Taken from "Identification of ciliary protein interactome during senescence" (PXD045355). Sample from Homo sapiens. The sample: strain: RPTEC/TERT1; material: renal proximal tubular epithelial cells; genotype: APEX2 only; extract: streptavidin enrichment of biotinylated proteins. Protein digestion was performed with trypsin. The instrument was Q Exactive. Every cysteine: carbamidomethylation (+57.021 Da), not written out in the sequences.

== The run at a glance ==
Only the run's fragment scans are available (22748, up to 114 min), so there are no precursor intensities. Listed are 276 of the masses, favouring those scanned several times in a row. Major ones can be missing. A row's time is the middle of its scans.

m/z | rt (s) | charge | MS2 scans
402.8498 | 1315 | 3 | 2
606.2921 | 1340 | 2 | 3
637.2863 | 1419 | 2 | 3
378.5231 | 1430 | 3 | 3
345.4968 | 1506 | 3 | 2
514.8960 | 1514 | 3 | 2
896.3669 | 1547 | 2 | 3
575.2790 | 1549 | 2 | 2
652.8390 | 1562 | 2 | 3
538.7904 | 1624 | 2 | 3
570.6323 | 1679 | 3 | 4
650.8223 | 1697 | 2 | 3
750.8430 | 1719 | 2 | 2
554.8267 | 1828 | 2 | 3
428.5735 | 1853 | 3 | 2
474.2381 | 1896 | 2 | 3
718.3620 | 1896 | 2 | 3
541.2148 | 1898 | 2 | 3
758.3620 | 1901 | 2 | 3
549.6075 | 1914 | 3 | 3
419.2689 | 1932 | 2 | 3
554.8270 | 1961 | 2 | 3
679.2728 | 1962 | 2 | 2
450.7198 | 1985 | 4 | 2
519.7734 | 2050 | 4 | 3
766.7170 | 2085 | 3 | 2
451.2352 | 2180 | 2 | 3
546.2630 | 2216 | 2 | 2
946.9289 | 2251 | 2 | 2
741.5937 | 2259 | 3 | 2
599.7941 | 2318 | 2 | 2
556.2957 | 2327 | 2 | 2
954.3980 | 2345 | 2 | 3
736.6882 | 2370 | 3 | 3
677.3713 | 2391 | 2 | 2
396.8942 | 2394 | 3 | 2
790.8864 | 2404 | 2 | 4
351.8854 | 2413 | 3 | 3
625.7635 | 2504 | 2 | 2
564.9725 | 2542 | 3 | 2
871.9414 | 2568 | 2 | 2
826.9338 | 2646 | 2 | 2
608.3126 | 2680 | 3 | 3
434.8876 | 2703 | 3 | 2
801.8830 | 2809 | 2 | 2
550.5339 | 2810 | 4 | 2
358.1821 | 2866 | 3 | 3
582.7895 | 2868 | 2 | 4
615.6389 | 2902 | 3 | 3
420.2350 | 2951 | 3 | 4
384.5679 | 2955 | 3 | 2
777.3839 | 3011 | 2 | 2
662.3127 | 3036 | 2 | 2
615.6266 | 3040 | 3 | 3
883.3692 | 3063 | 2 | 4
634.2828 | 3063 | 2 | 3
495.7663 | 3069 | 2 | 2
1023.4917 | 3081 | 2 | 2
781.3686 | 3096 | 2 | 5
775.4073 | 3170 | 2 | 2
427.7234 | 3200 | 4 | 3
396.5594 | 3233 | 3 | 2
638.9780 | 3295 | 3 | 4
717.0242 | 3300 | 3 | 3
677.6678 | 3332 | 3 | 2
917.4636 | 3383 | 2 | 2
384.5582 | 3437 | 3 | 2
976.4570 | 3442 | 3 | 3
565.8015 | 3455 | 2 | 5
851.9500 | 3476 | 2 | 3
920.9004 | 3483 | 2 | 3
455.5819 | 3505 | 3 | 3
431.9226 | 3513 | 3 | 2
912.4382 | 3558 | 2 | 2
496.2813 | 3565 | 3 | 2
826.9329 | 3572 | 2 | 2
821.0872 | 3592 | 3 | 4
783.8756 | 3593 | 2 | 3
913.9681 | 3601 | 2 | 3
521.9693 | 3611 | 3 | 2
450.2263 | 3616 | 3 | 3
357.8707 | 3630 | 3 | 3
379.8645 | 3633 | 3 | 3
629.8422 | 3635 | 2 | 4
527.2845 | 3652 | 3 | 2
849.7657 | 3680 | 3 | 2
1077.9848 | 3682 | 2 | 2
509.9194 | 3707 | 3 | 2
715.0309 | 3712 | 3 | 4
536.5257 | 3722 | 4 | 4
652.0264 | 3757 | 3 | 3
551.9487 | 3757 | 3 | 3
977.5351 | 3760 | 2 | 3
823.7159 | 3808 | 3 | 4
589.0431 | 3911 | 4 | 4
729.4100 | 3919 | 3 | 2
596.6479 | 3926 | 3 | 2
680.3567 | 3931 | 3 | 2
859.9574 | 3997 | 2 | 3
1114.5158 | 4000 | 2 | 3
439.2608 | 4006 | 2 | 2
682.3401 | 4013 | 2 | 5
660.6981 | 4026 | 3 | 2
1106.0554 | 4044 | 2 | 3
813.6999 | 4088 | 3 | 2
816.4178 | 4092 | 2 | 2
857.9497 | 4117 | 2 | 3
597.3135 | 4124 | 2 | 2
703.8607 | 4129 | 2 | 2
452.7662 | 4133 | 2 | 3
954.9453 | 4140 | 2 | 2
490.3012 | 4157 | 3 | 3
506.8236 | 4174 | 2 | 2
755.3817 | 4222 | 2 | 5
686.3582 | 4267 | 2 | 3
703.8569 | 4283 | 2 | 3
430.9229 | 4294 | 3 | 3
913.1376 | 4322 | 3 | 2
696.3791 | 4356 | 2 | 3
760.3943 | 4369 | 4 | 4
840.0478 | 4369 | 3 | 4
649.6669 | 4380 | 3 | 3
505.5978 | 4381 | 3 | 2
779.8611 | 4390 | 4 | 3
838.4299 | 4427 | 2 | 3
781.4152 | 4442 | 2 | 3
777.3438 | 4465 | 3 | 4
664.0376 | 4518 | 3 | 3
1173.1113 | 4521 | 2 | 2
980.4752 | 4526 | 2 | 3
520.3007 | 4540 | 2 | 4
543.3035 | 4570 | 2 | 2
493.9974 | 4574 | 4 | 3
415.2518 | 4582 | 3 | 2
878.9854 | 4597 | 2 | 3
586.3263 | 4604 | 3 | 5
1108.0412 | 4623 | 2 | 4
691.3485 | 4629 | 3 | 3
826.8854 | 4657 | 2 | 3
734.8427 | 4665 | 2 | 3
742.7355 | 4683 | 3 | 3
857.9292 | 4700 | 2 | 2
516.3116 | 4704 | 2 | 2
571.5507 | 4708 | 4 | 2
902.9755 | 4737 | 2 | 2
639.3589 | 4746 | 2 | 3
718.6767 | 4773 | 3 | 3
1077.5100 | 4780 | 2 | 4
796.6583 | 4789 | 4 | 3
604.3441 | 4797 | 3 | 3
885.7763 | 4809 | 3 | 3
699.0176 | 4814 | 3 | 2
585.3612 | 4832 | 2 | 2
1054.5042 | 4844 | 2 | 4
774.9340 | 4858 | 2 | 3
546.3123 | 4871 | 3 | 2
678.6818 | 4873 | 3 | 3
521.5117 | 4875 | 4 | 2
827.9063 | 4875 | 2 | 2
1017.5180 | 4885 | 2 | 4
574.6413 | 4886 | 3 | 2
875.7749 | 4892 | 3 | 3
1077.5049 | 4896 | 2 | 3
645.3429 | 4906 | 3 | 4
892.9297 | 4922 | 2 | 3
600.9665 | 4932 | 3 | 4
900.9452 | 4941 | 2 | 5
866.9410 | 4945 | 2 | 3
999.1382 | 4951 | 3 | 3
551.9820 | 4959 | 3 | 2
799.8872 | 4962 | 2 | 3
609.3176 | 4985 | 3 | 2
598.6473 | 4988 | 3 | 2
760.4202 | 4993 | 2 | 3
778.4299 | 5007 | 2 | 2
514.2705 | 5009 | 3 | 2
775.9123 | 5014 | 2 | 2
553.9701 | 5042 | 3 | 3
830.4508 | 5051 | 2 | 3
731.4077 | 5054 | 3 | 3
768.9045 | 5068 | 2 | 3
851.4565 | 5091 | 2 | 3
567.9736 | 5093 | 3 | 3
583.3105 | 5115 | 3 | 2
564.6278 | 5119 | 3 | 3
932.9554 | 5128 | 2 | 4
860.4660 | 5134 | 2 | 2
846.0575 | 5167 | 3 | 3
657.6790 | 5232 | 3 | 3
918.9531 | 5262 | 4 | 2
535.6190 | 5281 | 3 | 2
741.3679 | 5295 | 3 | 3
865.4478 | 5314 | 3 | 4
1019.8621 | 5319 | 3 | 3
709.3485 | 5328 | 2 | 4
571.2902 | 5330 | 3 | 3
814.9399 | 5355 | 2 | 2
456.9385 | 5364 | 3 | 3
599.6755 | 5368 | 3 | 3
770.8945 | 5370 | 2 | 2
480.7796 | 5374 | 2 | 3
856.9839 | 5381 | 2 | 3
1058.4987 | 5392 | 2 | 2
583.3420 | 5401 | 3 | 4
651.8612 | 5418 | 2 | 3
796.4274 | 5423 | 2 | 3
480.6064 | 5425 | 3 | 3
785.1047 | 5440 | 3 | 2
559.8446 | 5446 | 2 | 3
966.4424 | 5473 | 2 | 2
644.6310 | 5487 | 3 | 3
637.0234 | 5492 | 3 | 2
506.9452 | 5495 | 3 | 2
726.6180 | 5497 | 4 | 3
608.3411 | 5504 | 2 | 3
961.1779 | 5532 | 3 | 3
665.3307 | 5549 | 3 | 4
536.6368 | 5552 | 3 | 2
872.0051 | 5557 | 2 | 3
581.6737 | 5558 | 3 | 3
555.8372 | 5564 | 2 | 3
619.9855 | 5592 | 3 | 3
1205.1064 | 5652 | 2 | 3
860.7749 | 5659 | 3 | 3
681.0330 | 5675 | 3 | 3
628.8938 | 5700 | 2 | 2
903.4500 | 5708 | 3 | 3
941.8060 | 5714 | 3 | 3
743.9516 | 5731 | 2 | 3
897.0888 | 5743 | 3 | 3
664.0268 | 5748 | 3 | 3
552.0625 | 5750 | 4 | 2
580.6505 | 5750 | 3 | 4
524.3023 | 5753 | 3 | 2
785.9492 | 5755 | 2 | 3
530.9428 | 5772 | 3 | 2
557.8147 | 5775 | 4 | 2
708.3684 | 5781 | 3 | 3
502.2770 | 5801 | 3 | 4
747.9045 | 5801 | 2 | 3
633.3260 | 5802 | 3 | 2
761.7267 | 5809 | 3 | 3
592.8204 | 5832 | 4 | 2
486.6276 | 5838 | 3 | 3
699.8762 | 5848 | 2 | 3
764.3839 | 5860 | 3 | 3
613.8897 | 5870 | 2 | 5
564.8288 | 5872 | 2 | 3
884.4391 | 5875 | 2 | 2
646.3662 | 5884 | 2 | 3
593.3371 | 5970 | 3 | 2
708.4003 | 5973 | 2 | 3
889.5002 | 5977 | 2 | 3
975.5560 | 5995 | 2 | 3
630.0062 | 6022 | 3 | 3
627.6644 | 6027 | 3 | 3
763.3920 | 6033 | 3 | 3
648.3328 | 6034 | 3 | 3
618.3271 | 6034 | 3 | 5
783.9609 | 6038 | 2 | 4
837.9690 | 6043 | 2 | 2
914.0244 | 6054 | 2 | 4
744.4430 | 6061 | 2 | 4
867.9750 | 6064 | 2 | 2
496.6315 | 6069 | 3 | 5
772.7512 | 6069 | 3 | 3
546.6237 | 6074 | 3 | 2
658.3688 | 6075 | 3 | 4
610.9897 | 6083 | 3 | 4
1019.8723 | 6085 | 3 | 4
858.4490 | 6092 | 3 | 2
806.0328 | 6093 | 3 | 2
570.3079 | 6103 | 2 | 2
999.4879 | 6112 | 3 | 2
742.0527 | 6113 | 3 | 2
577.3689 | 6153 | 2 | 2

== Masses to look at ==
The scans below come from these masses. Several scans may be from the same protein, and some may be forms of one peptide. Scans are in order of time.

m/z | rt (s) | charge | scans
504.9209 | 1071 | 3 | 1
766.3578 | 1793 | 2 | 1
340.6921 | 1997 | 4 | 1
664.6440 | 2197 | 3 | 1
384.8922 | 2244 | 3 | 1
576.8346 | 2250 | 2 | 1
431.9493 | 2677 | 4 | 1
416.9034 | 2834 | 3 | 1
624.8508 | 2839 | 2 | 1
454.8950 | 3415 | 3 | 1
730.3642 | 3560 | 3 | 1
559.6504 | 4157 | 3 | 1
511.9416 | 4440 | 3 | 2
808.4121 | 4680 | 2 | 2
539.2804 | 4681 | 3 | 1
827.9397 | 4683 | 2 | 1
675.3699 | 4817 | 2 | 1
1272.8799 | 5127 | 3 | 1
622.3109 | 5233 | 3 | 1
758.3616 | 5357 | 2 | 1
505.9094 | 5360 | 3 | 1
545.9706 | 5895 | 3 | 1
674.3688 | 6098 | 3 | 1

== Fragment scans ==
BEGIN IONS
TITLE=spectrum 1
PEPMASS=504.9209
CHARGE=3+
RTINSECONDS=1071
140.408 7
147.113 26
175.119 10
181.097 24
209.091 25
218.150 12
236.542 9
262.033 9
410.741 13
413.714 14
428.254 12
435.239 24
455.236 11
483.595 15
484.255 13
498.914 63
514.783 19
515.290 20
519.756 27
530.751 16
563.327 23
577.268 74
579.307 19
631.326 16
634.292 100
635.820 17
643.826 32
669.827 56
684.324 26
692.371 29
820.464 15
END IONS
Ions assigned:
175.12 y1 +R
435.24 y3 +PY
563.33 y4 +K
692.37 y5 +E
820.46 y6 +K
410.74 y6 2+
514.78 y8 2+ +AH
579.31 y9 2+ +E
643.83 y10 2+ +E
669.83 b11 2+
209.09 b2-H2O
530.75 b9-H2O 2+
498.91 precursor-H2O 3+
Leading candidate: EPEEAHKEKPYR
Confidence in the match: secure, 99%
Protein: Polynucleotide 5'-hydroxyl-kinase NOL9 (NOL9, Q5SY16)

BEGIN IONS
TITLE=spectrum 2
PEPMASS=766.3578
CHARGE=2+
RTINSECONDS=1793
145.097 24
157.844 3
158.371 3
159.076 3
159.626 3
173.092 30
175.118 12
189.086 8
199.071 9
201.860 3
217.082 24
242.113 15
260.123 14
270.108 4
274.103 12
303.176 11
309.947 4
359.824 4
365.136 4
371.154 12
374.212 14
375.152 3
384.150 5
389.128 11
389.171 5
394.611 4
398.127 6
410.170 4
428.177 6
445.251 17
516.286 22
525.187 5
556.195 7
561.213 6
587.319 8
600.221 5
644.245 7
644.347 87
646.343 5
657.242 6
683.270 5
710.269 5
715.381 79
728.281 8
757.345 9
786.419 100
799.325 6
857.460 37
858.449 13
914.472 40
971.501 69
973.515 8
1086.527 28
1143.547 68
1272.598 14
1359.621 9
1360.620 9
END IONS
Ions assigned:
175.12 y1 +R
1143.55 y9
389.17 b3 +MWA
371.15 b3-H2O
757.35 precursor-H2O 2+
Leading candidate: MWAEKEM(+15.99)HNLAR
Confidence in the match: outside chance, 35%
Protein: Serine/threonine-protein kinase RIO3 (RIOK3, O14730), if the peptide is right

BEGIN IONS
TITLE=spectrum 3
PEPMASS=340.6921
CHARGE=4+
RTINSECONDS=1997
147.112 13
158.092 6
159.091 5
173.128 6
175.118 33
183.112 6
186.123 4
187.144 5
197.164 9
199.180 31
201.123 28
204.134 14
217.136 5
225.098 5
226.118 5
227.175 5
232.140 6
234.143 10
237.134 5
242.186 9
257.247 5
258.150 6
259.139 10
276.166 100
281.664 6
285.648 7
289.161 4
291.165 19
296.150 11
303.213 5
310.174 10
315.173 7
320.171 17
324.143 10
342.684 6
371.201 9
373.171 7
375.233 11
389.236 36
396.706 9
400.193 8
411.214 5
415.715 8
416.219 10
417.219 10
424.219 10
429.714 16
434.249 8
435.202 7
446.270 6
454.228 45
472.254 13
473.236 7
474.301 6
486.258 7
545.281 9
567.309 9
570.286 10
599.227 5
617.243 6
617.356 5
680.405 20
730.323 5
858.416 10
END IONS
Ions assigned:
175.12 y1 +R
276.17 y2 +T
617.36 y5 +DII
416.22 y10 3+
242.19 b2 +LK
858.42 b7
429.71 b7 2+
486.26 b8 2+ +I
158.09 y1-NH3
259.14 y2-NH3
186.12 y3-H2O 2+
373.17 internal EDK
Leading candidate: LKEEDKDIITR
Confidence in the match: secure, 99%
Protein: LisH domain-containing protein ARMC9 (ARMC9, Q7Z3E5)

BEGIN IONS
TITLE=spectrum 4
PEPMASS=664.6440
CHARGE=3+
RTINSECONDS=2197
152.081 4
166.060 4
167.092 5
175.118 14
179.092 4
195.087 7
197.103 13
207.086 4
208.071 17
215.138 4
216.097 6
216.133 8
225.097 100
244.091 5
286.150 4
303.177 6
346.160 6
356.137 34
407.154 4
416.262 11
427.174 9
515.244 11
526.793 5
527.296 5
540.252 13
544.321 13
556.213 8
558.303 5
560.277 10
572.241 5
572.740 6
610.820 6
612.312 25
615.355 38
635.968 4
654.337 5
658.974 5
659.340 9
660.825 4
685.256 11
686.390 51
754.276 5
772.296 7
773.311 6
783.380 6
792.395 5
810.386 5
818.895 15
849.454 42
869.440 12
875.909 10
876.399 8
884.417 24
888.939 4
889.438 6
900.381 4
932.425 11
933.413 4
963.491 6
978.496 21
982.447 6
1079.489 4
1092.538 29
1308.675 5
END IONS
Ions assigned:
175.12 y1 +R
303.18 y2 +Q
416.26 y3 +L
544.32 y4 +Q
615.36 y5 +A
686.39 y6 +A
849.45 y7 +Y
978.50 y8 +E
1092.54 y9 +N
610.82 y10 2+ +K
654.34 y11 2+ +S
783.38 y13 2+ +EE
818.90 y14 2+ +A
884.42 y15 2+ +M
225.10 b2 +SH
356.14 b3 +M
427.17 b4 +A
556.21 b5 +E
685.26 b6 +E
772.30 b7 +S
900.38 b8 +K
572.24 b10 2+ +NE
286.15 y2-NH3
527.30 y4-NH3
810.39 y14-NH3 2+
875.91 y15-NH3 2+
207.09 b2-H2O
754.28 b7-H2O
197.10 a2
658.97 precursor-NH3 3+
216.10 internal NE-CO
216.13 internal SK
244.09 internal NE
407.15 internal NEY
572.74 b10 2+ 13C
Leading candidate: SHMAEESKNEYAAQLQR
Confidence in the match: secure, 99%
Protein: Cdc42-interacting protein 4 (TRIP10, Q15642)

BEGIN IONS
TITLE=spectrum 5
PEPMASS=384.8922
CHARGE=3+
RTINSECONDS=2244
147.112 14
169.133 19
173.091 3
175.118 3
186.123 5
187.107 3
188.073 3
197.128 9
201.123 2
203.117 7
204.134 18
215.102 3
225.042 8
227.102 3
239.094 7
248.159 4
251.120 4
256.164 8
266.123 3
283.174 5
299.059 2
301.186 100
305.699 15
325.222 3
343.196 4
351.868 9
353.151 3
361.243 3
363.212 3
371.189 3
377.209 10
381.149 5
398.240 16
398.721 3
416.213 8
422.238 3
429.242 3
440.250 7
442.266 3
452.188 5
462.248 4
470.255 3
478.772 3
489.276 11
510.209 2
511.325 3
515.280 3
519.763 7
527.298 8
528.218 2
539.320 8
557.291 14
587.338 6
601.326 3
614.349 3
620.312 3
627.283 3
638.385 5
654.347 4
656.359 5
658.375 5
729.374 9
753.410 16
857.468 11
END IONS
Ions assigned:
147.11 y1 +K
204.13 y2 +G
301.19 y3 +P
416.21 y4 +D
515.28 y5 +V
614.35 y6 +V
729.37 y7 +D
857.47 y8 +K
429.24 y8 2+
478.77 y9 2+ +V
527.30 y10 2+ +P
351.87 y10 3+
197.13 b2 +VP
539.32 b5 +VKD
638.39 b6 +V
186.12 y2-H2O
187.11 y2-NH3
283.17 y3-H2O
470.26 y9-NH3 2+
169.13 a2
511.33 a5
215.10 internal DV
325.22 internal PVK
343.20 internal VKD
440.25 internal PVKD
442.27 internal VKDV
Leading candidate: VPVKDVVDPGK
Confidence in the match: secure, 99%
Protein: Filamin-C (FLNC, Q14315)

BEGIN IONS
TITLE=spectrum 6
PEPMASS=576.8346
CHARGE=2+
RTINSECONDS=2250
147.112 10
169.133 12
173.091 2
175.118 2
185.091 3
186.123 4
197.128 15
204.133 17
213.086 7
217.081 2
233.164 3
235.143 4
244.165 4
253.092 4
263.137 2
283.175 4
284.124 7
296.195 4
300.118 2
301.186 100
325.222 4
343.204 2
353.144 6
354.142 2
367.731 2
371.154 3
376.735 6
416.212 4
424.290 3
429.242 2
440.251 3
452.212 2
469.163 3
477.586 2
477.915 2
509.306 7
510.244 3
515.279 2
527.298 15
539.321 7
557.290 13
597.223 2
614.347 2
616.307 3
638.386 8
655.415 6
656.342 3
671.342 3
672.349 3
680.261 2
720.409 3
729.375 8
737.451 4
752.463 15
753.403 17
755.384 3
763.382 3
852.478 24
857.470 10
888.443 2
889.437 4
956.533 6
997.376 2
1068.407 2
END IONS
Same neutral mass as scan 5, in a different charge state and at about the same time. Shared peaks include that scan's y3, y4, y5, y6, y7, y8, y8 2+ and y10 2+.
Ions assigned:
147.11 y1 +K
204.13 y2 +G
301.19 y3 +P
416.21 y4 +D
515.28 y5 +V
614.35 y6 +V
729.38 y7 +D
857.47 y8 +K
429.24 y8 2+
956.53 y9 +V
527.30 y10 2+ +P
197.13 b2 +VP
296.20 b3 +V
424.29 b4 +K
539.32 b5 +D
638.39 b6 +V
737.45 b7 +V
852.48 b8 +D
186.12 y2-H2O
283.18 y3-H2O
169.13 a2
185.09 internal DP-CO
213.09 internal DP
325.22 internal PVK
440.25 internal PVKD
Leading candidate: VPVKDVVDPGK
Confidence in the match: secure, 99%
Protein: Filamin-C (FLNC, Q14315)
Likely interfering peptide: DHTDQTSETAPDASVPPSVKPK (4+), giving y2 244.17, b2 253.09, b3 354.14, b4 469.16, b5 597.22, y6 655.42, y7 752.46

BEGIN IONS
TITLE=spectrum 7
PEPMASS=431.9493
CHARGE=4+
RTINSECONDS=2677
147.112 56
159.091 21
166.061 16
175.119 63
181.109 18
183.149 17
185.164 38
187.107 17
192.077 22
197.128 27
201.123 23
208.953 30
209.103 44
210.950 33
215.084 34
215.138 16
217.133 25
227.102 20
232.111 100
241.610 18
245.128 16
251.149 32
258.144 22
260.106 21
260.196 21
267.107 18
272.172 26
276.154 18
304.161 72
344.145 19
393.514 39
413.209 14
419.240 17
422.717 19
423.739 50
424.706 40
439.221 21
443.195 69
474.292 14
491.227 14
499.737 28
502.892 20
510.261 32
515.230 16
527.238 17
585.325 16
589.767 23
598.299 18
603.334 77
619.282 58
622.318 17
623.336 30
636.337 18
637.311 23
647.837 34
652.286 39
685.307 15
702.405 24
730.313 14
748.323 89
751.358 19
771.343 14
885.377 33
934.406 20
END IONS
Ions assigned:
175.12 y1 +R
304.16 y2 +E
619.28 y4 +WE
748.32 y5 +E
885.38 y6 +H
443.20 y6 2+
499.74 y7 2+ +L
685.31 y11 2+
502.89 y12 3+ +H
527.24 b5
730.31 y5-H2O
491.23 y7-NH3 2+
159.09 Imm-W
Leading candidate: FAHGNAELHEWEER
Confidence in the match: secure, 99%
Protein: Zinc finger CCCH domain-containing protein 7A (ZC3H7A, Q8IWR0)

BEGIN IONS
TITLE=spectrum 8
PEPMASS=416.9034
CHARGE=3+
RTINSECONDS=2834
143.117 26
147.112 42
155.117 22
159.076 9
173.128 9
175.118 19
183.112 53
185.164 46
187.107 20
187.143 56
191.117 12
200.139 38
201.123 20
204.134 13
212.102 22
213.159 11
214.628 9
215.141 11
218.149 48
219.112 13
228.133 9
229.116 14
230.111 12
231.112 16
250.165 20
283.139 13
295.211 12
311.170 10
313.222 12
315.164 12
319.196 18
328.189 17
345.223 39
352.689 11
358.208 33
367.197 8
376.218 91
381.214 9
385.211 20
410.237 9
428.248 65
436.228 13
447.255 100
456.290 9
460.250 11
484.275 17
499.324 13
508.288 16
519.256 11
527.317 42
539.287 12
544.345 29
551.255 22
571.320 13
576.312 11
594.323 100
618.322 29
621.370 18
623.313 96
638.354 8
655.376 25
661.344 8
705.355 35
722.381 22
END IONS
Ions assigned:
147.11 y1 +K
218.15 y2 +A
319.20 y3 +T
376.22 y4 +G
447.26 y5 +A
594.32 y6 +F
722.38 y7 +Q
200.14 b2 +AK
313.22 b3 +L
428.25 b4 +D
214.63 b4 2+
527.32 b5 +V
655.38 b6 +Q
328.19 b6 2+
201.12 y2-NH3
358.21 y4-H2O
576.31 y6-H2O
705.36 y7-NH3
352.69 y7-H2O 2+
183.11 b2-NH3
295.21 b3-H2O
410.24 b4-H2O
638.35 b6-NH3
499.32 a5
159.08 internal GT
191.12 internal FA-CO
212.10 internal AGT-H2O
219.11 internal FA
228.13 internal VQ
229.12 internal LD
230.11 internal AGT
Leading candidate: AKLDVQFAGTAK
Confidence in the match: secure, 99%
Protein: Filamin-C (FLNC, Q14315)

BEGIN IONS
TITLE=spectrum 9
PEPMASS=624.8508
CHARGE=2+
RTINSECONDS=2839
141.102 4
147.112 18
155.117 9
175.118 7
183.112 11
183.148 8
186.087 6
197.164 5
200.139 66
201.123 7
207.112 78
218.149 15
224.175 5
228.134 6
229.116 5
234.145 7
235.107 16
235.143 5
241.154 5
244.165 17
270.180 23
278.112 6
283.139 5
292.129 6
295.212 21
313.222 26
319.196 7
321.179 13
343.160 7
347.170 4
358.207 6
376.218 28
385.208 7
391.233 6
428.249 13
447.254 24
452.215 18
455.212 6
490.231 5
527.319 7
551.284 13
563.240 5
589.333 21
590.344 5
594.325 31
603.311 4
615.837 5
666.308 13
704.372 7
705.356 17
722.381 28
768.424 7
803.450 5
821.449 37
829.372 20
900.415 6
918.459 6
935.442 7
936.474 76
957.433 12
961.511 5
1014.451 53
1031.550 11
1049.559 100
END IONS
Same neutral mass as scan 8, at another charge and at about the same time. Shared peaks include that scan's b5, y1, y2, y3, y4, y5, y6 and y7.
Ions assigned:
147.11 y1 +K
218.15 y2 +A
319.20 y3 +T
376.22 y4 +G
447.25 y5 +A
594.33 y6 +F
722.38 y7 +Q
821.45 y8 +V
936.47 y9 +D
1049.56 y10 +L
589.33 y11 2+ +K
200.14 b2 +AK
313.22 b3 +L
428.25 b4 +D
527.32 b5 +V
1031.55 b10
201.12 y2-NH3
358.21 y4-H2O
704.37 y7-H2O
705.36 y7-NH3
918.46 y9-H2O
183.11 b2-NH3
295.21 b3-H2O
228.13 internal VQ
229.12 internal LD
343.16 internal DVQ
347.17 internal QFA
490.23 internal DVQF
Leading candidate: AKLDVQFAGTAK
Confidence in the match: secure, 99%
Protein: Filamin-C (FLNC, Q14315)

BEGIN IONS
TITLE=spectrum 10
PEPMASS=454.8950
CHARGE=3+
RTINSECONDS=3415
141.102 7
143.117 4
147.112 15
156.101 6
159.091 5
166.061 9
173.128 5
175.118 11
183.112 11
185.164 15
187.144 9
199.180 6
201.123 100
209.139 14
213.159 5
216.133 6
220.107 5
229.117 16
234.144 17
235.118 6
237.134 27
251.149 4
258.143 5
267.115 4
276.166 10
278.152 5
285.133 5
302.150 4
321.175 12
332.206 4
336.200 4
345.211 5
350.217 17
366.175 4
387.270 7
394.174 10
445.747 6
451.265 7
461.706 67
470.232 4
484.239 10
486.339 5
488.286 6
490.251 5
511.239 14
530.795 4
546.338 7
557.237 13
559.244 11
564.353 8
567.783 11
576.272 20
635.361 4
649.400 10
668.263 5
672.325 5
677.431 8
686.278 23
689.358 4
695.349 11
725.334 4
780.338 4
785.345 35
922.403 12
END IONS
Ions assigned:
147.11 y1 +K
234.14 y2 +S
394.17 y3 +C
557.24 y4 +Y
686.28 y5 +E
785.35 y6 +V
922.40 y7 +H
461.71 y7 2+
511.24 y8 2+ +V
567.78 y9 2+ +L
229.12 b2 +DL
216.13 y2-H2O
668.26 y5-H2O
201.12 a2
185.16 internal LV-CO
209.14 internal VH-CO
213.16 internal LV
237.13 internal VH
336.20 internal VHV
350.22 internal LVH
366.18 internal HVE
Leading candidate: DLLVHVEYCSK
Confidence in the match: secure, 99%
Protein: Centrosomal protein of 55 kDa (CEP55, Q53EZ4)

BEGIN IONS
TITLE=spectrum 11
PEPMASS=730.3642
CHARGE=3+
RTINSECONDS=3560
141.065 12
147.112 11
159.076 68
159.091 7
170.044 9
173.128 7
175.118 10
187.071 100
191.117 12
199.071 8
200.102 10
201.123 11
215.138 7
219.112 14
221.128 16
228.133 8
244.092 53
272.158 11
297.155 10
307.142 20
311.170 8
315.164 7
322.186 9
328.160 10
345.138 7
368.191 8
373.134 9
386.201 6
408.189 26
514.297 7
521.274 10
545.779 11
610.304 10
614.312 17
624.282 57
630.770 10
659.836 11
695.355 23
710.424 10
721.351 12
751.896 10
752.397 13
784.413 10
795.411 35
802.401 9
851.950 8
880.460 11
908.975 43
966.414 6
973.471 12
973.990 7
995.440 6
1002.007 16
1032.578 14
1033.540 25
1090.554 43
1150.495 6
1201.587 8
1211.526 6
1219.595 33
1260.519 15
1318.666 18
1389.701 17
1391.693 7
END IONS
Ions assigned:
147.11 y1 +K
307.14 y2 +C
408.19 y3 +T
521.27 y4 +I
721.35 y6 +AE
1033.54 y9 +PSK
1090.55 y10 +G
545.78 y10 2+
1219.60 y11 +E
610.30 y11 2+
1318.67 y12 +V
659.84 y12 2+
1389.70 y13 +A
695.36 y13 2+
751.90 y14 2+ +L
795.41 y15 2+ +S
851.95 y16 2+ +L
880.46 y17 2+ +G
908.98 y18 2+ +G
1002.01 y20 2+ +GE
187.07 b2 +DA
244.09 b3 +G
373.13 b4 +E
1201.59 y11-H2O
159.08 a2
345.14 a4
173.13 internal LS-CO
201.12 internal LS
215.14 internal IT
228.13 internal GGL
272.16 internal SLA
315.16 internal GGLS
752.40 y14 2+ 13C
Leading candidate: DAGEGGLSLAVEGPSKAEITCK
Confidence in the match: secure, 99%
Protein: Filamin-C (FLNC, Q14315)

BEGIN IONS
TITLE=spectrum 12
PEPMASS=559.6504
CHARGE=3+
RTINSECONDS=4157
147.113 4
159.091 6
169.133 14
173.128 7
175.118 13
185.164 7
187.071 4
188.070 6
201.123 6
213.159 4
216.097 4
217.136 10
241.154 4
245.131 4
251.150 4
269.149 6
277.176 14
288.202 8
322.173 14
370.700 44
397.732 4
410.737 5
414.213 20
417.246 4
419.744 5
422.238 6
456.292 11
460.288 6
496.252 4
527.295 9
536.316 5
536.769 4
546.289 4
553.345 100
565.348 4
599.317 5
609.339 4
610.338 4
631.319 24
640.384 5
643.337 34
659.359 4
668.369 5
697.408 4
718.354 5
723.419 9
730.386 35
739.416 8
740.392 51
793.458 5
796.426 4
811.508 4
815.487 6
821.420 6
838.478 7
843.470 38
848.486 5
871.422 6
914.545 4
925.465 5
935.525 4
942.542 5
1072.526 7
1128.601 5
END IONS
Ions assigned:
175.12 y1 +R
288.20 y2 +L
417.25 y3 +E
546.29 y4 +E
643.34 y5 +P
322.17 y5 2+
740.39 y6 +P
370.70 y6 2+
414.21 b3 +LYH
527.30 b4 +I
640.38 b5 +L
838.48 b7 +TP
419.74 b7 2+
723.42 b6-H2O
410.74 b7-H2O 2+
Leading candidate: LYHILTPVPPEELR
Confidence in the match: secure, 99%
Protein: Polynucleotide 5'-hydroxyl-kinase NOL9 (NOL9, Q5SY16)

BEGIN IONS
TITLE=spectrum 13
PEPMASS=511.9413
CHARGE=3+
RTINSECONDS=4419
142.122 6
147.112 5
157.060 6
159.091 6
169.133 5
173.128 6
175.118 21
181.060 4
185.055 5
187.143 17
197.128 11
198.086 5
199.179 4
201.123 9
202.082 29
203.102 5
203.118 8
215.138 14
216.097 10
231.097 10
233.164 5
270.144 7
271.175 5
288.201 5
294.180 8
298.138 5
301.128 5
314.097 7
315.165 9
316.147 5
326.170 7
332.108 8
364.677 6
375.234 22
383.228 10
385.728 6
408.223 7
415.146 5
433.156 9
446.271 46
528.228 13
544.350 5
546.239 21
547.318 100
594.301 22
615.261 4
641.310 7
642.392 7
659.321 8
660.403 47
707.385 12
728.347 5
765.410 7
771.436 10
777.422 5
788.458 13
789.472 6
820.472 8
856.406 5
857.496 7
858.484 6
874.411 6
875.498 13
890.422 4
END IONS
Ions assigned:
175.12 y1 +R
288.20 y2 +I
375.23 y3 +S
446.27 y4 +A
547.32 y5 +T
660.40 y6 +L
788.46 y7 +Q
875.50 y8 +S
215.14 b2 +IT
546.24 b5 +ESD
659.32 b6 +L
874.41 b8 +SQ
271.18 y2-NH3
642.39 y6-H2O
771.44 y7-NH3
385.73 y7-H2O 2+
197.13 b2-H2O
326.17 b3-H2O
528.23 b5-H2O
641.31 b6-H2O
728.35 b7-H2O
856.41 b8-H2O
187.14 a2
173.13 internal LS-CO
198.09 internal SQ-H2O
201.12 internal LS
203.10 internal TE-CO
216.10 internal SQ
231.10 internal TE
298.14 internal SDL-H2O
314.10 internal ESD-H2O
316.15 internal SDL
332.11 internal ESD
433.16 internal TESD
Leading candidate: ITESDLSQLTASIR
Confidence in the match: secure, 99%
Protein: Filamin-C (FLNC, Q14315)

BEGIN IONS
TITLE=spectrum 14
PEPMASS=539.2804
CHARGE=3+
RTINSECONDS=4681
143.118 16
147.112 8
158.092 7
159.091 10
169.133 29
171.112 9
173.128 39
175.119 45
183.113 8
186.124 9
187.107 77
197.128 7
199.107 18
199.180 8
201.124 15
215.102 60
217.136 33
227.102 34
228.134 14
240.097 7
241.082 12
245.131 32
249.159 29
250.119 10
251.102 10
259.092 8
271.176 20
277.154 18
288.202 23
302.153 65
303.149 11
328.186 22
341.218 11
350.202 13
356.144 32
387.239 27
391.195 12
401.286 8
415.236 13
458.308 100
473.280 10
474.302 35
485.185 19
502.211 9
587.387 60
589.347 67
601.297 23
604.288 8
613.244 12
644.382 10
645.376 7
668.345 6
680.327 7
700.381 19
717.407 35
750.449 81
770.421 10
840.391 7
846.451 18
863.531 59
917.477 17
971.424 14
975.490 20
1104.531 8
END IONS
Ions assigned:
175.12 y1 +R
288.20 y2 +L
401.29 y3 +L
458.31 y4 +G
589.35 y5 +M
717.41 y6 +Q
846.45 y7 +E
975.49 y8 +E
1104.53 y9 +E
601.30 y10 2+ +P
245.13 b2 +IM
302.15 b3 +G
415.24 b4 +I
158.09 y1-NH3
271.18 y2-NH3
700.38 y6-NH3
217.14 a2
387.24 a4
356.14 internal PEE
485.19 internal PEEE
613.24 internal PEEEQ
Leading candidate: IMGIPEEEQMGLLR
Confidence in the match: probable, 90%
Protein: Myosin-9 (MYH9, P35579)

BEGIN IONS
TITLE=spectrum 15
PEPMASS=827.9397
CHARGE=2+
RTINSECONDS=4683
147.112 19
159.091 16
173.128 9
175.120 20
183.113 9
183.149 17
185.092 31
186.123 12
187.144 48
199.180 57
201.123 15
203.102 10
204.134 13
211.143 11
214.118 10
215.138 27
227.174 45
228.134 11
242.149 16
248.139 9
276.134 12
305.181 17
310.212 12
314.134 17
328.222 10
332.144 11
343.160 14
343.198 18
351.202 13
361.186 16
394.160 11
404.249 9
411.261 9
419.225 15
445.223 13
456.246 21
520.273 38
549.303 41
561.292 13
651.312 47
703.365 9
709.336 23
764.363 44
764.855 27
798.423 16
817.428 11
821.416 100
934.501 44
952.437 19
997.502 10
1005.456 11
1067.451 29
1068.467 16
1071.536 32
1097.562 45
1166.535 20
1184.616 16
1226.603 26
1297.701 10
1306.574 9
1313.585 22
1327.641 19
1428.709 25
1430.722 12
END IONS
Ions assigned:
147.11 y1 +K
204.13 y2 +G
305.18 y3 +T
419.23 y4 +N
520.27 y5 +T
651.31 y6 +M
821.42 y8 +GI
934.50 y9 +L
1097.56 y10 +Y
1226.60 y11 +E
1327.64 y12 +T
1428.71 y13 +T
227.17 b2 +LL
328.22 b3 +T
186.12 y2-H2O
310.21 b3-H2O
411.26 b4-H2O
703.37 b6-H2O
199.18 a2
185.09 internal TT-H2O
187.14 internal LT-CO
203.10 internal TT
215.14 internal LT
314.13 internal TTE-H2O
332.14 internal TTE
394.16 internal TEY
Leading candidate: LLTTEYLGIMTNTGK
Confidence in the match: secure, 99%
Protein: LisH domain-containing protein ARMC9 (ARMC9, Q7Z3E5)

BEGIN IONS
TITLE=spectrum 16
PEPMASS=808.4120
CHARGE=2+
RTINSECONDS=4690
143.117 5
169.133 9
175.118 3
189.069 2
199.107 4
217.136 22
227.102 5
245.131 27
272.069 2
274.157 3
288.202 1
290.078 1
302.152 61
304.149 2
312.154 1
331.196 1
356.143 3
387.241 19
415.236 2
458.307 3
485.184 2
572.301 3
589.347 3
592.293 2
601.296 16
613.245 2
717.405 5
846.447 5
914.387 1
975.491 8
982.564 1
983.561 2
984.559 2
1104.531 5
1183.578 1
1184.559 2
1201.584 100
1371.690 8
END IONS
The same neutral mass as scan 14, in a different charge state and at about the same time. Recurring here: scan 14's y2, y4, y5, y6, y7, y8, y9 and y10 2+.
Ions assigned:
175.12 y1 +R
288.20 y2 +L
458.31 y4 +GL
589.35 y5 +M
717.41 y6 +Q
846.45 y7 +E
975.49 y8 +E
1104.53 y9 +E
1201.58 y10 +P
601.30 y10 2+
1371.69 y12 +GI
245.13 b2 +IM
302.15 b3 +G
415.24 b4 +I
1183.58 y10-H2O
1184.56 y10-NH3
592.29 y10-H2O 2+
217.14 a2
274.16 a3
387.24 a4
189.07 internal MG
199.11 internal PE-CO
227.10 internal PE
356.14 internal PEE
485.18 internal PEEE
613.25 internal PEEEQ
Leading candidate: IMGIPEEEQMGLLR
Confidence in the match: secure, 99%
Protein: Myosin-9 (MYH9, P35579)

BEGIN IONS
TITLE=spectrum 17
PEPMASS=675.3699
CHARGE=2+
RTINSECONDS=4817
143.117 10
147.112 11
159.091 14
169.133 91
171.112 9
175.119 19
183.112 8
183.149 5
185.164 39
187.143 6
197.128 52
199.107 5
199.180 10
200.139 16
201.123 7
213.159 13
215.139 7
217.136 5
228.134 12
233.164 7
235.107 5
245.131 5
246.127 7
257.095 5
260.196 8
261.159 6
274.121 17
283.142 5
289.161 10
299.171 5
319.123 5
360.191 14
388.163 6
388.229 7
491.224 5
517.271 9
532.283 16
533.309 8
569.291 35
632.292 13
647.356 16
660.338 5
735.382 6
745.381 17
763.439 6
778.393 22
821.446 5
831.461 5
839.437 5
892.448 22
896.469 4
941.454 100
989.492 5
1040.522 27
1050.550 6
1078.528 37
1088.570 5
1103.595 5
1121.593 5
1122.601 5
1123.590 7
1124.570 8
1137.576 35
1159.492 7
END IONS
Ions assigned:
147.11 y1 +K
260.20 y2 +L
533.31 y4 +CL
647.36 y5 +N
778.39 y6 +M
941.45 y7 +Y
1040.52 y8 +V
1137.58 y9 +P
569.29 y9 2+
213.16 b2 +VL
185.16 a2
360.19 internal PVY
388.16 internal NCL
Leading candidate: VLPVYMNCLLK
Confidence in the match: secure, 99%
Protein: Protein transport protein Sec24D (SEC24D, O94855)

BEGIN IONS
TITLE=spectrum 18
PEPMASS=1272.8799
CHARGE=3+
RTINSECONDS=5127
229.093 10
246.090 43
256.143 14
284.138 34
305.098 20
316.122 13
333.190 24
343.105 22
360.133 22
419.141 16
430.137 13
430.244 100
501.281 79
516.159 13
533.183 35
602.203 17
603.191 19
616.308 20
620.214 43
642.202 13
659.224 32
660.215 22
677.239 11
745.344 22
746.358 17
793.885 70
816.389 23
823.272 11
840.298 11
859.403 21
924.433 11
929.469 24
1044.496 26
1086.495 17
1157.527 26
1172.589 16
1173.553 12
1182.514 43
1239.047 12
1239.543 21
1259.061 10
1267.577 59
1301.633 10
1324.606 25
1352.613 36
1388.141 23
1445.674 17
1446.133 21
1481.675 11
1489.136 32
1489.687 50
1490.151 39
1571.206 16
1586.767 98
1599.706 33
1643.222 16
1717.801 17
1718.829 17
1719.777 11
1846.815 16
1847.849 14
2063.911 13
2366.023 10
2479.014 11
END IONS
Ions assigned:
333.19 y2 +WK
430.24 y3 +P
501.28 y4 +A
616.31 y5 +D
745.34 y6 +E
816.39 y7 +A
929.47 y8 +L
1044.50 y9 +D
1172.59 y10 +K
1301.63 y11 +E
1586.77 y14 +PST
793.89 y14 2+
1717.80 y15 +M
859.40 y15 2+
1182.51 y21 2+
1239.05 y22 2+ +L
1352.61 y25 2+ +GLG
1388.14 y26 2+ +A
305.10 b2 +(+42.01)-MM
419.14 b3 +N
533.18 b4 +N
620.21 b5 +S
677.24 b6 +G
840.30 b7 +Y
516.16 b4-NH3
602.20 b5-H2O
603.19 b5-NH3
659.22 b6-H2O
660.22 b6-NH3
823.27 b7-NH3
229.09 internal NN
246.09 internal MN
256.14 internal PW-CO
284.14 internal PW
316.12 internal NNS
360.13 internal MNN
1239.54 y22 2+ 13C
Leading candidate: (+42.01)-MMNNSGYSDAGLGLGDETDEMPSTEKDLAEDAPWK
Confidence in the match: secure, 99%
Protein: Filamin-C (FLNC, Q14315)

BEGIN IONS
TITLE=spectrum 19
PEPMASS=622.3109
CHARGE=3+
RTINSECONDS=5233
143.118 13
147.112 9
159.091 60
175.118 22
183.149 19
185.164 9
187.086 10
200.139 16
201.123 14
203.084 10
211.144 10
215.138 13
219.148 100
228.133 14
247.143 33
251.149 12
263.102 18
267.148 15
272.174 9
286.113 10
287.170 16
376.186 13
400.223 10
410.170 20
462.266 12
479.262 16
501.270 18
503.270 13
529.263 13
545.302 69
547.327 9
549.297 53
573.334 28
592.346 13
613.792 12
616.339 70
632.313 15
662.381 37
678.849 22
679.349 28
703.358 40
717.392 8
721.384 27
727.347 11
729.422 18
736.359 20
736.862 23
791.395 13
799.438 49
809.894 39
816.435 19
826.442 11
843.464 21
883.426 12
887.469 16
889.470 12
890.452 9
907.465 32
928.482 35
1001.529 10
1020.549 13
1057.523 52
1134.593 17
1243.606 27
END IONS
Ions assigned:
175.12 y1 +R
462.27 y4 +SSI
549.30 y5 +S
662.38 y6 +I
799.44 y7 +H
400.22 y7 2+
928.48 y8 +E
1057.52 y9 +E
529.26 y9 2+
1243.61 y10 +W
678.85 y11 2+ +L
736.36 y12 2+ +D
809.89 y13 2+ +F
883.43 y14 2+ +F
247.14 b2 +VF
613.79 y10-NH3 2+
219.15 a2
201.12 internal IS
251.15 internal HI
263.10 internal FD
376.19 internal FDL
410.17 internal FFD
159.09 Imm-W
679.35 y11 2+ 13C
736.86 y12 2+ 13C
Leading candidate: VFFDLWEEHISSSIR
Confidence in the match: secure, 99%
Protein: LisH domain-containing protein ARMC9 (ARMC9, Q7Z3E5)
Likely interfering peptide: ELVHLEWLNLAGNNLK (3+), giving y1 147.11, b4 479.26, y5 545.30, b5 592.35, y6 616.34, b6 721.38, y7 729.42, y8 843.46, b7 907.47, b8 1020.55, b9 1134.59

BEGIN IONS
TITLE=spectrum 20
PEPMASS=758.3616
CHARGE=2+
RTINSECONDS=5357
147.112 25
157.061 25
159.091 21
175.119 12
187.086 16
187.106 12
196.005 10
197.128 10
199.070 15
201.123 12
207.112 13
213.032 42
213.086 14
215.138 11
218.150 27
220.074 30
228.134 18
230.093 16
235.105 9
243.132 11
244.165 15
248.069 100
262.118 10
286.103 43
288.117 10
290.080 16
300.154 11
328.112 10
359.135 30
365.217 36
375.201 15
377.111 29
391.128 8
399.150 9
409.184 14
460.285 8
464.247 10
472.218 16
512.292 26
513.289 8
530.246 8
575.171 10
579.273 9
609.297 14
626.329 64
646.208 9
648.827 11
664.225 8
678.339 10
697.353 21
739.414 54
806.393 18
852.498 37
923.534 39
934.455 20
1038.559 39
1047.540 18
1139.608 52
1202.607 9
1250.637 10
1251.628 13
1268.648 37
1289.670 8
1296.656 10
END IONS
Ions assigned:
147.11 y1 +K
218.15 y2 +A
365.22 y3 +F
512.29 y4 +F
626.33 y5 +N
739.41 y6 +I
852.50 y7 +L
923.53 y8 +A
1038.56 y9 +D
1139.61 y10 +T
1268.65 y11 +E
248.07 b2 +SC
377.11 b3 +E
664.23 b6 +TDA
201.12 y2-NH3
609.30 y5-NH3
1250.64 y11-H2O
1251.63 y11-NH3
575.17 b5-H2O
646.21 b6-H2O
220.07 a2
228.13 internal IN
262.12 internal NF
288.12 internal TDA
290.08 internal CE
300.15 internal DAL
375.20 internal INF
391.13 internal CET
409.18 internal NFF
Leading candidate: SCETDALINFFAK
Confidence in the match: secure, 99%
Protein: Protein transport protein Sec24D (SEC24D, O94855)

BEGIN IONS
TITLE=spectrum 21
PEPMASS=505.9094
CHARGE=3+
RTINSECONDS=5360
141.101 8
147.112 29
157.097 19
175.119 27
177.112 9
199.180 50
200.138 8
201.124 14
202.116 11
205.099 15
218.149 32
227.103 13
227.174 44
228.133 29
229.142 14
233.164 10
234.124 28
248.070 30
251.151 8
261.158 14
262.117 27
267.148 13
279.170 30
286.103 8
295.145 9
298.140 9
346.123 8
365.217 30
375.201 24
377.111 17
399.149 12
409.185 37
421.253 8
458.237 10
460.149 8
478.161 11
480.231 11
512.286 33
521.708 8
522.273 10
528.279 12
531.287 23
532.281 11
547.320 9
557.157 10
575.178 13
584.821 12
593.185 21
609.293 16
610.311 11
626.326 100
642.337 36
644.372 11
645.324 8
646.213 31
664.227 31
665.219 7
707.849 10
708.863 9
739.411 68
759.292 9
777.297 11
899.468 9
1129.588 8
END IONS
Same neutral mass as scan 20, at another charge and at about the same time. Recurring here: that scan's b3, b6, y1, y2, y3, y4, y5 and y6.
Ions assigned:
147.11 y1 +K
218.15 y2 +A
365.22 y3 +F
512.29 y4 +F
626.33 y5 +N
739.41 y6 +I
248.07 b2 +SC
377.11 b3 +E
478.16 b4 +T
593.19 b5 +D
664.23 b6 +A
200.14 y2-H2O
201.12 y2-NH3
460.15 b4-H2O
575.18 b5-H2O
646.21 b6-H2O
759.29 b7-H2O
199.18 internal LI-CO
227.17 internal LI
228.13 internal IN
234.12 internal NF-CO
262.12 internal NF
267.15 internal FF-CO
295.15 internal FF
346.12 internal ETD
375.20 internal INF
409.19 internal NFF
522.27 internal INFF
Leading candidate: SCETDALINFFAK
Confidence in the match: secure, 99%
Protein: Protein transport protein Sec24D (SEC24D, O94855)

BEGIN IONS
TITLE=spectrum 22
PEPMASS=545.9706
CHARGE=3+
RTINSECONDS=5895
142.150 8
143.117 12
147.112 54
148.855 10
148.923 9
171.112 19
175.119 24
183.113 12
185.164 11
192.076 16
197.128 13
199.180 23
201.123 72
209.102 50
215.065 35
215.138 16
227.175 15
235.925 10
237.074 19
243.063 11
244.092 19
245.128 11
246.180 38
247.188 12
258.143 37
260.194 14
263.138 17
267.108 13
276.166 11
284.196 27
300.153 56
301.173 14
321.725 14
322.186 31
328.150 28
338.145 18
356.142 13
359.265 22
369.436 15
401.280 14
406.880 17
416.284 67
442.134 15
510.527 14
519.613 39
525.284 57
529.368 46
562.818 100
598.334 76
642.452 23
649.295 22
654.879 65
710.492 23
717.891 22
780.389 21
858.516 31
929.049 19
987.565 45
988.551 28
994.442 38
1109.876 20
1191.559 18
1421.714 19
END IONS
Ions assigned:
147.11 y1 +K
246.18 y2 +V
359.27 y3 +L
416.28 y4 +G
529.37 y5 +L
642.45 y6 +L
321.73 y6 2+
987.57 y9 +ESE
562.82 y10 2+ +H
598.33 y11 2+ +A
654.88 y12 2+ +L
215.07 b2 +(+42.01)-GD
328.15 b3 +I
994.44 b9
300.15 a3
143.12 internal LG-CO
171.11 internal LG
199.18 internal IL-CO
209.10 internal AH
227.18 internal IL
267.11 internal HE
284.20 internal LLG
322.19 internal LAH
338.15 internal AHE
Leading candidate: (+42.01)-GDILAHESELLGLVK
Confidence in the match: secure, 99%
Protein: LisH domain-containing protein ARMC9 (ARMC9, Q7Z3E5)

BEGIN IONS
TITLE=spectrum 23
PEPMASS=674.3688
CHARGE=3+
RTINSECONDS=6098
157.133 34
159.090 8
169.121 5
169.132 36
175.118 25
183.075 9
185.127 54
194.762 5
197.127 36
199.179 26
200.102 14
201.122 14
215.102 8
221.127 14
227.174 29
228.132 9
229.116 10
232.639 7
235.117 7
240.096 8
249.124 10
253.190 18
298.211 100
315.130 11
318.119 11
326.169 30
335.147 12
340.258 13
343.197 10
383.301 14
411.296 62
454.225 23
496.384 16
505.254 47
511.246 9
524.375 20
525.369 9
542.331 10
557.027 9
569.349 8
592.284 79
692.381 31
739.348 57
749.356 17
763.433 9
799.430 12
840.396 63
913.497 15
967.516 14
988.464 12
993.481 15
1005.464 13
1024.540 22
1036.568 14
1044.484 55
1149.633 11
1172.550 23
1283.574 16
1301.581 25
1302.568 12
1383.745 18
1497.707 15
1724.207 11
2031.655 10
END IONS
Ions assigned:
175.12 y1 +R
335.15 y2 +C
505.25 y4 +GI
592.28 y5 +S
739.35 y6 +F
840.40 y7 +T
1044.48 y9 +GF
1172.55 y10 +Q
1301.58 y11 +E
1497.71 y13 +PV
749.36 y13 2+
185.13 b2 +AL
298.21 b3 +L
411.30 b4 +L
524.38 b5 +L
318.12 y2-NH3
1283.57 y11-H2O
157.13 a2
383.30 a4
496.38 a5
169.13 internal PV-CO
197.13 internal PV
199.18 internal LL-CO
201.12 internal VE-CO
221.13 internal FT-CO
227.17 internal LL
229.12 internal VE
249.12 internal FT
315.13 internal EQG
326.17 internal PVE
340.26 internal LLL
454.23 internal PVEQ
511.25 internal PVEQG
Leading candidate: ALLLLPVEQGFTFSGICR
Confidence in the match: secure, 99%
Protein: Polynucleotide 5'-hydroxyl-kinase NOL9 (NOL9, Q5SY16)

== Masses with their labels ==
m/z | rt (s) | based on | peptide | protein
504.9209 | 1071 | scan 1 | EPEEAHKEKPYR | NOL9
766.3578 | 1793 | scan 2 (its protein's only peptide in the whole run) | MWAEKEM(+15.99)HNLAR (only a guess) | RIOK3, if the peptide is right (rests on one peptide)
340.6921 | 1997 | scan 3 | LKEEDKDIITR | ARMC9
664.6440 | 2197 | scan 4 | SHMAEESKNEYAAQLQR | TRIP10
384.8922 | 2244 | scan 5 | VPVKDVVDPGK | FLNC
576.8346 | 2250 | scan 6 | VPVKDVVDPGK | FLNC
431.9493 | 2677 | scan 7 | FAHGNAELHEWEER | ZC3H7A
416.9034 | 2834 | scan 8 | AKLDVQFAGTAK | FLNC
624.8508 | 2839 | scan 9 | AKLDVQFAGTAK | FLNC
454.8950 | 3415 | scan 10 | DLLVHVEYCSK | CEP55
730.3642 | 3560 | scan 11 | DAGEGGLSLAVEGPSKAEITCK | FLNC
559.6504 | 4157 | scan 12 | LYHILTPVPPEELR | NOL9
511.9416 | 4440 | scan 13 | ITESDLSQLTASIR | FLNC
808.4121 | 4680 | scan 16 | IMGIPEEEQMGLLR | MYH9
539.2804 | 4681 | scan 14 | IMGIPEEEQMGLLR | MYH9
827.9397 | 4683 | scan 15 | LLTTEYLGIMTNTGK | ARMC9
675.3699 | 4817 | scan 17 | VLPVYMNCLLK | SEC24D
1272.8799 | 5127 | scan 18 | (+42.01)-MMNNSGYSDAGLGLGDETDEMPSTEKDLAEDAPWK | FLNC
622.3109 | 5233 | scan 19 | VFFDLWEEHISSSIR | ARMC9
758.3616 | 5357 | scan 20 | SCETDALINFFAK | SEC24D
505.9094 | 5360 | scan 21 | SCETDALINFFAK | SEC24D
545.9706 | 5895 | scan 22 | (+42.01)-GDILAHESELLGLVK | ARMC9
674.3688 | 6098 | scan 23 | ALLLLPVEQGFTFSGICR | NOL9

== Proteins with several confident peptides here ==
- Scans 1, 12 and 23: 3 peptides of Polynucleotide 5'-hydroxyl-kinase NOL9 (NOL9, Q5SY16). These scans cover residues 124-141, 620-633 and 682-693 of its 702 residues.
- Scans 3, 15, 19 and 22: 4 peptides of LisH domain-containing protein ARMC9 (ARMC9, Q7Z3E5). These scans cover residues 2-16, 73-87, 422-432 and 619-633 of its 818 residues.
- Scans 5, 6, 8, 9, 11, 13 and 18: 5 peptides of Filamin-C (FLNC, Q14315). These scans cover residues 1-35, 900-911, 1435-1445, 1886-1907 and 1969-1982 of its 2725 residues.
- Scans 17, 20 and 21: 2 peptides of Protein transport protein Sec24D (SEC24D, O94855). These scans cover residues 779-791 and 841-851 of its 1032 residues.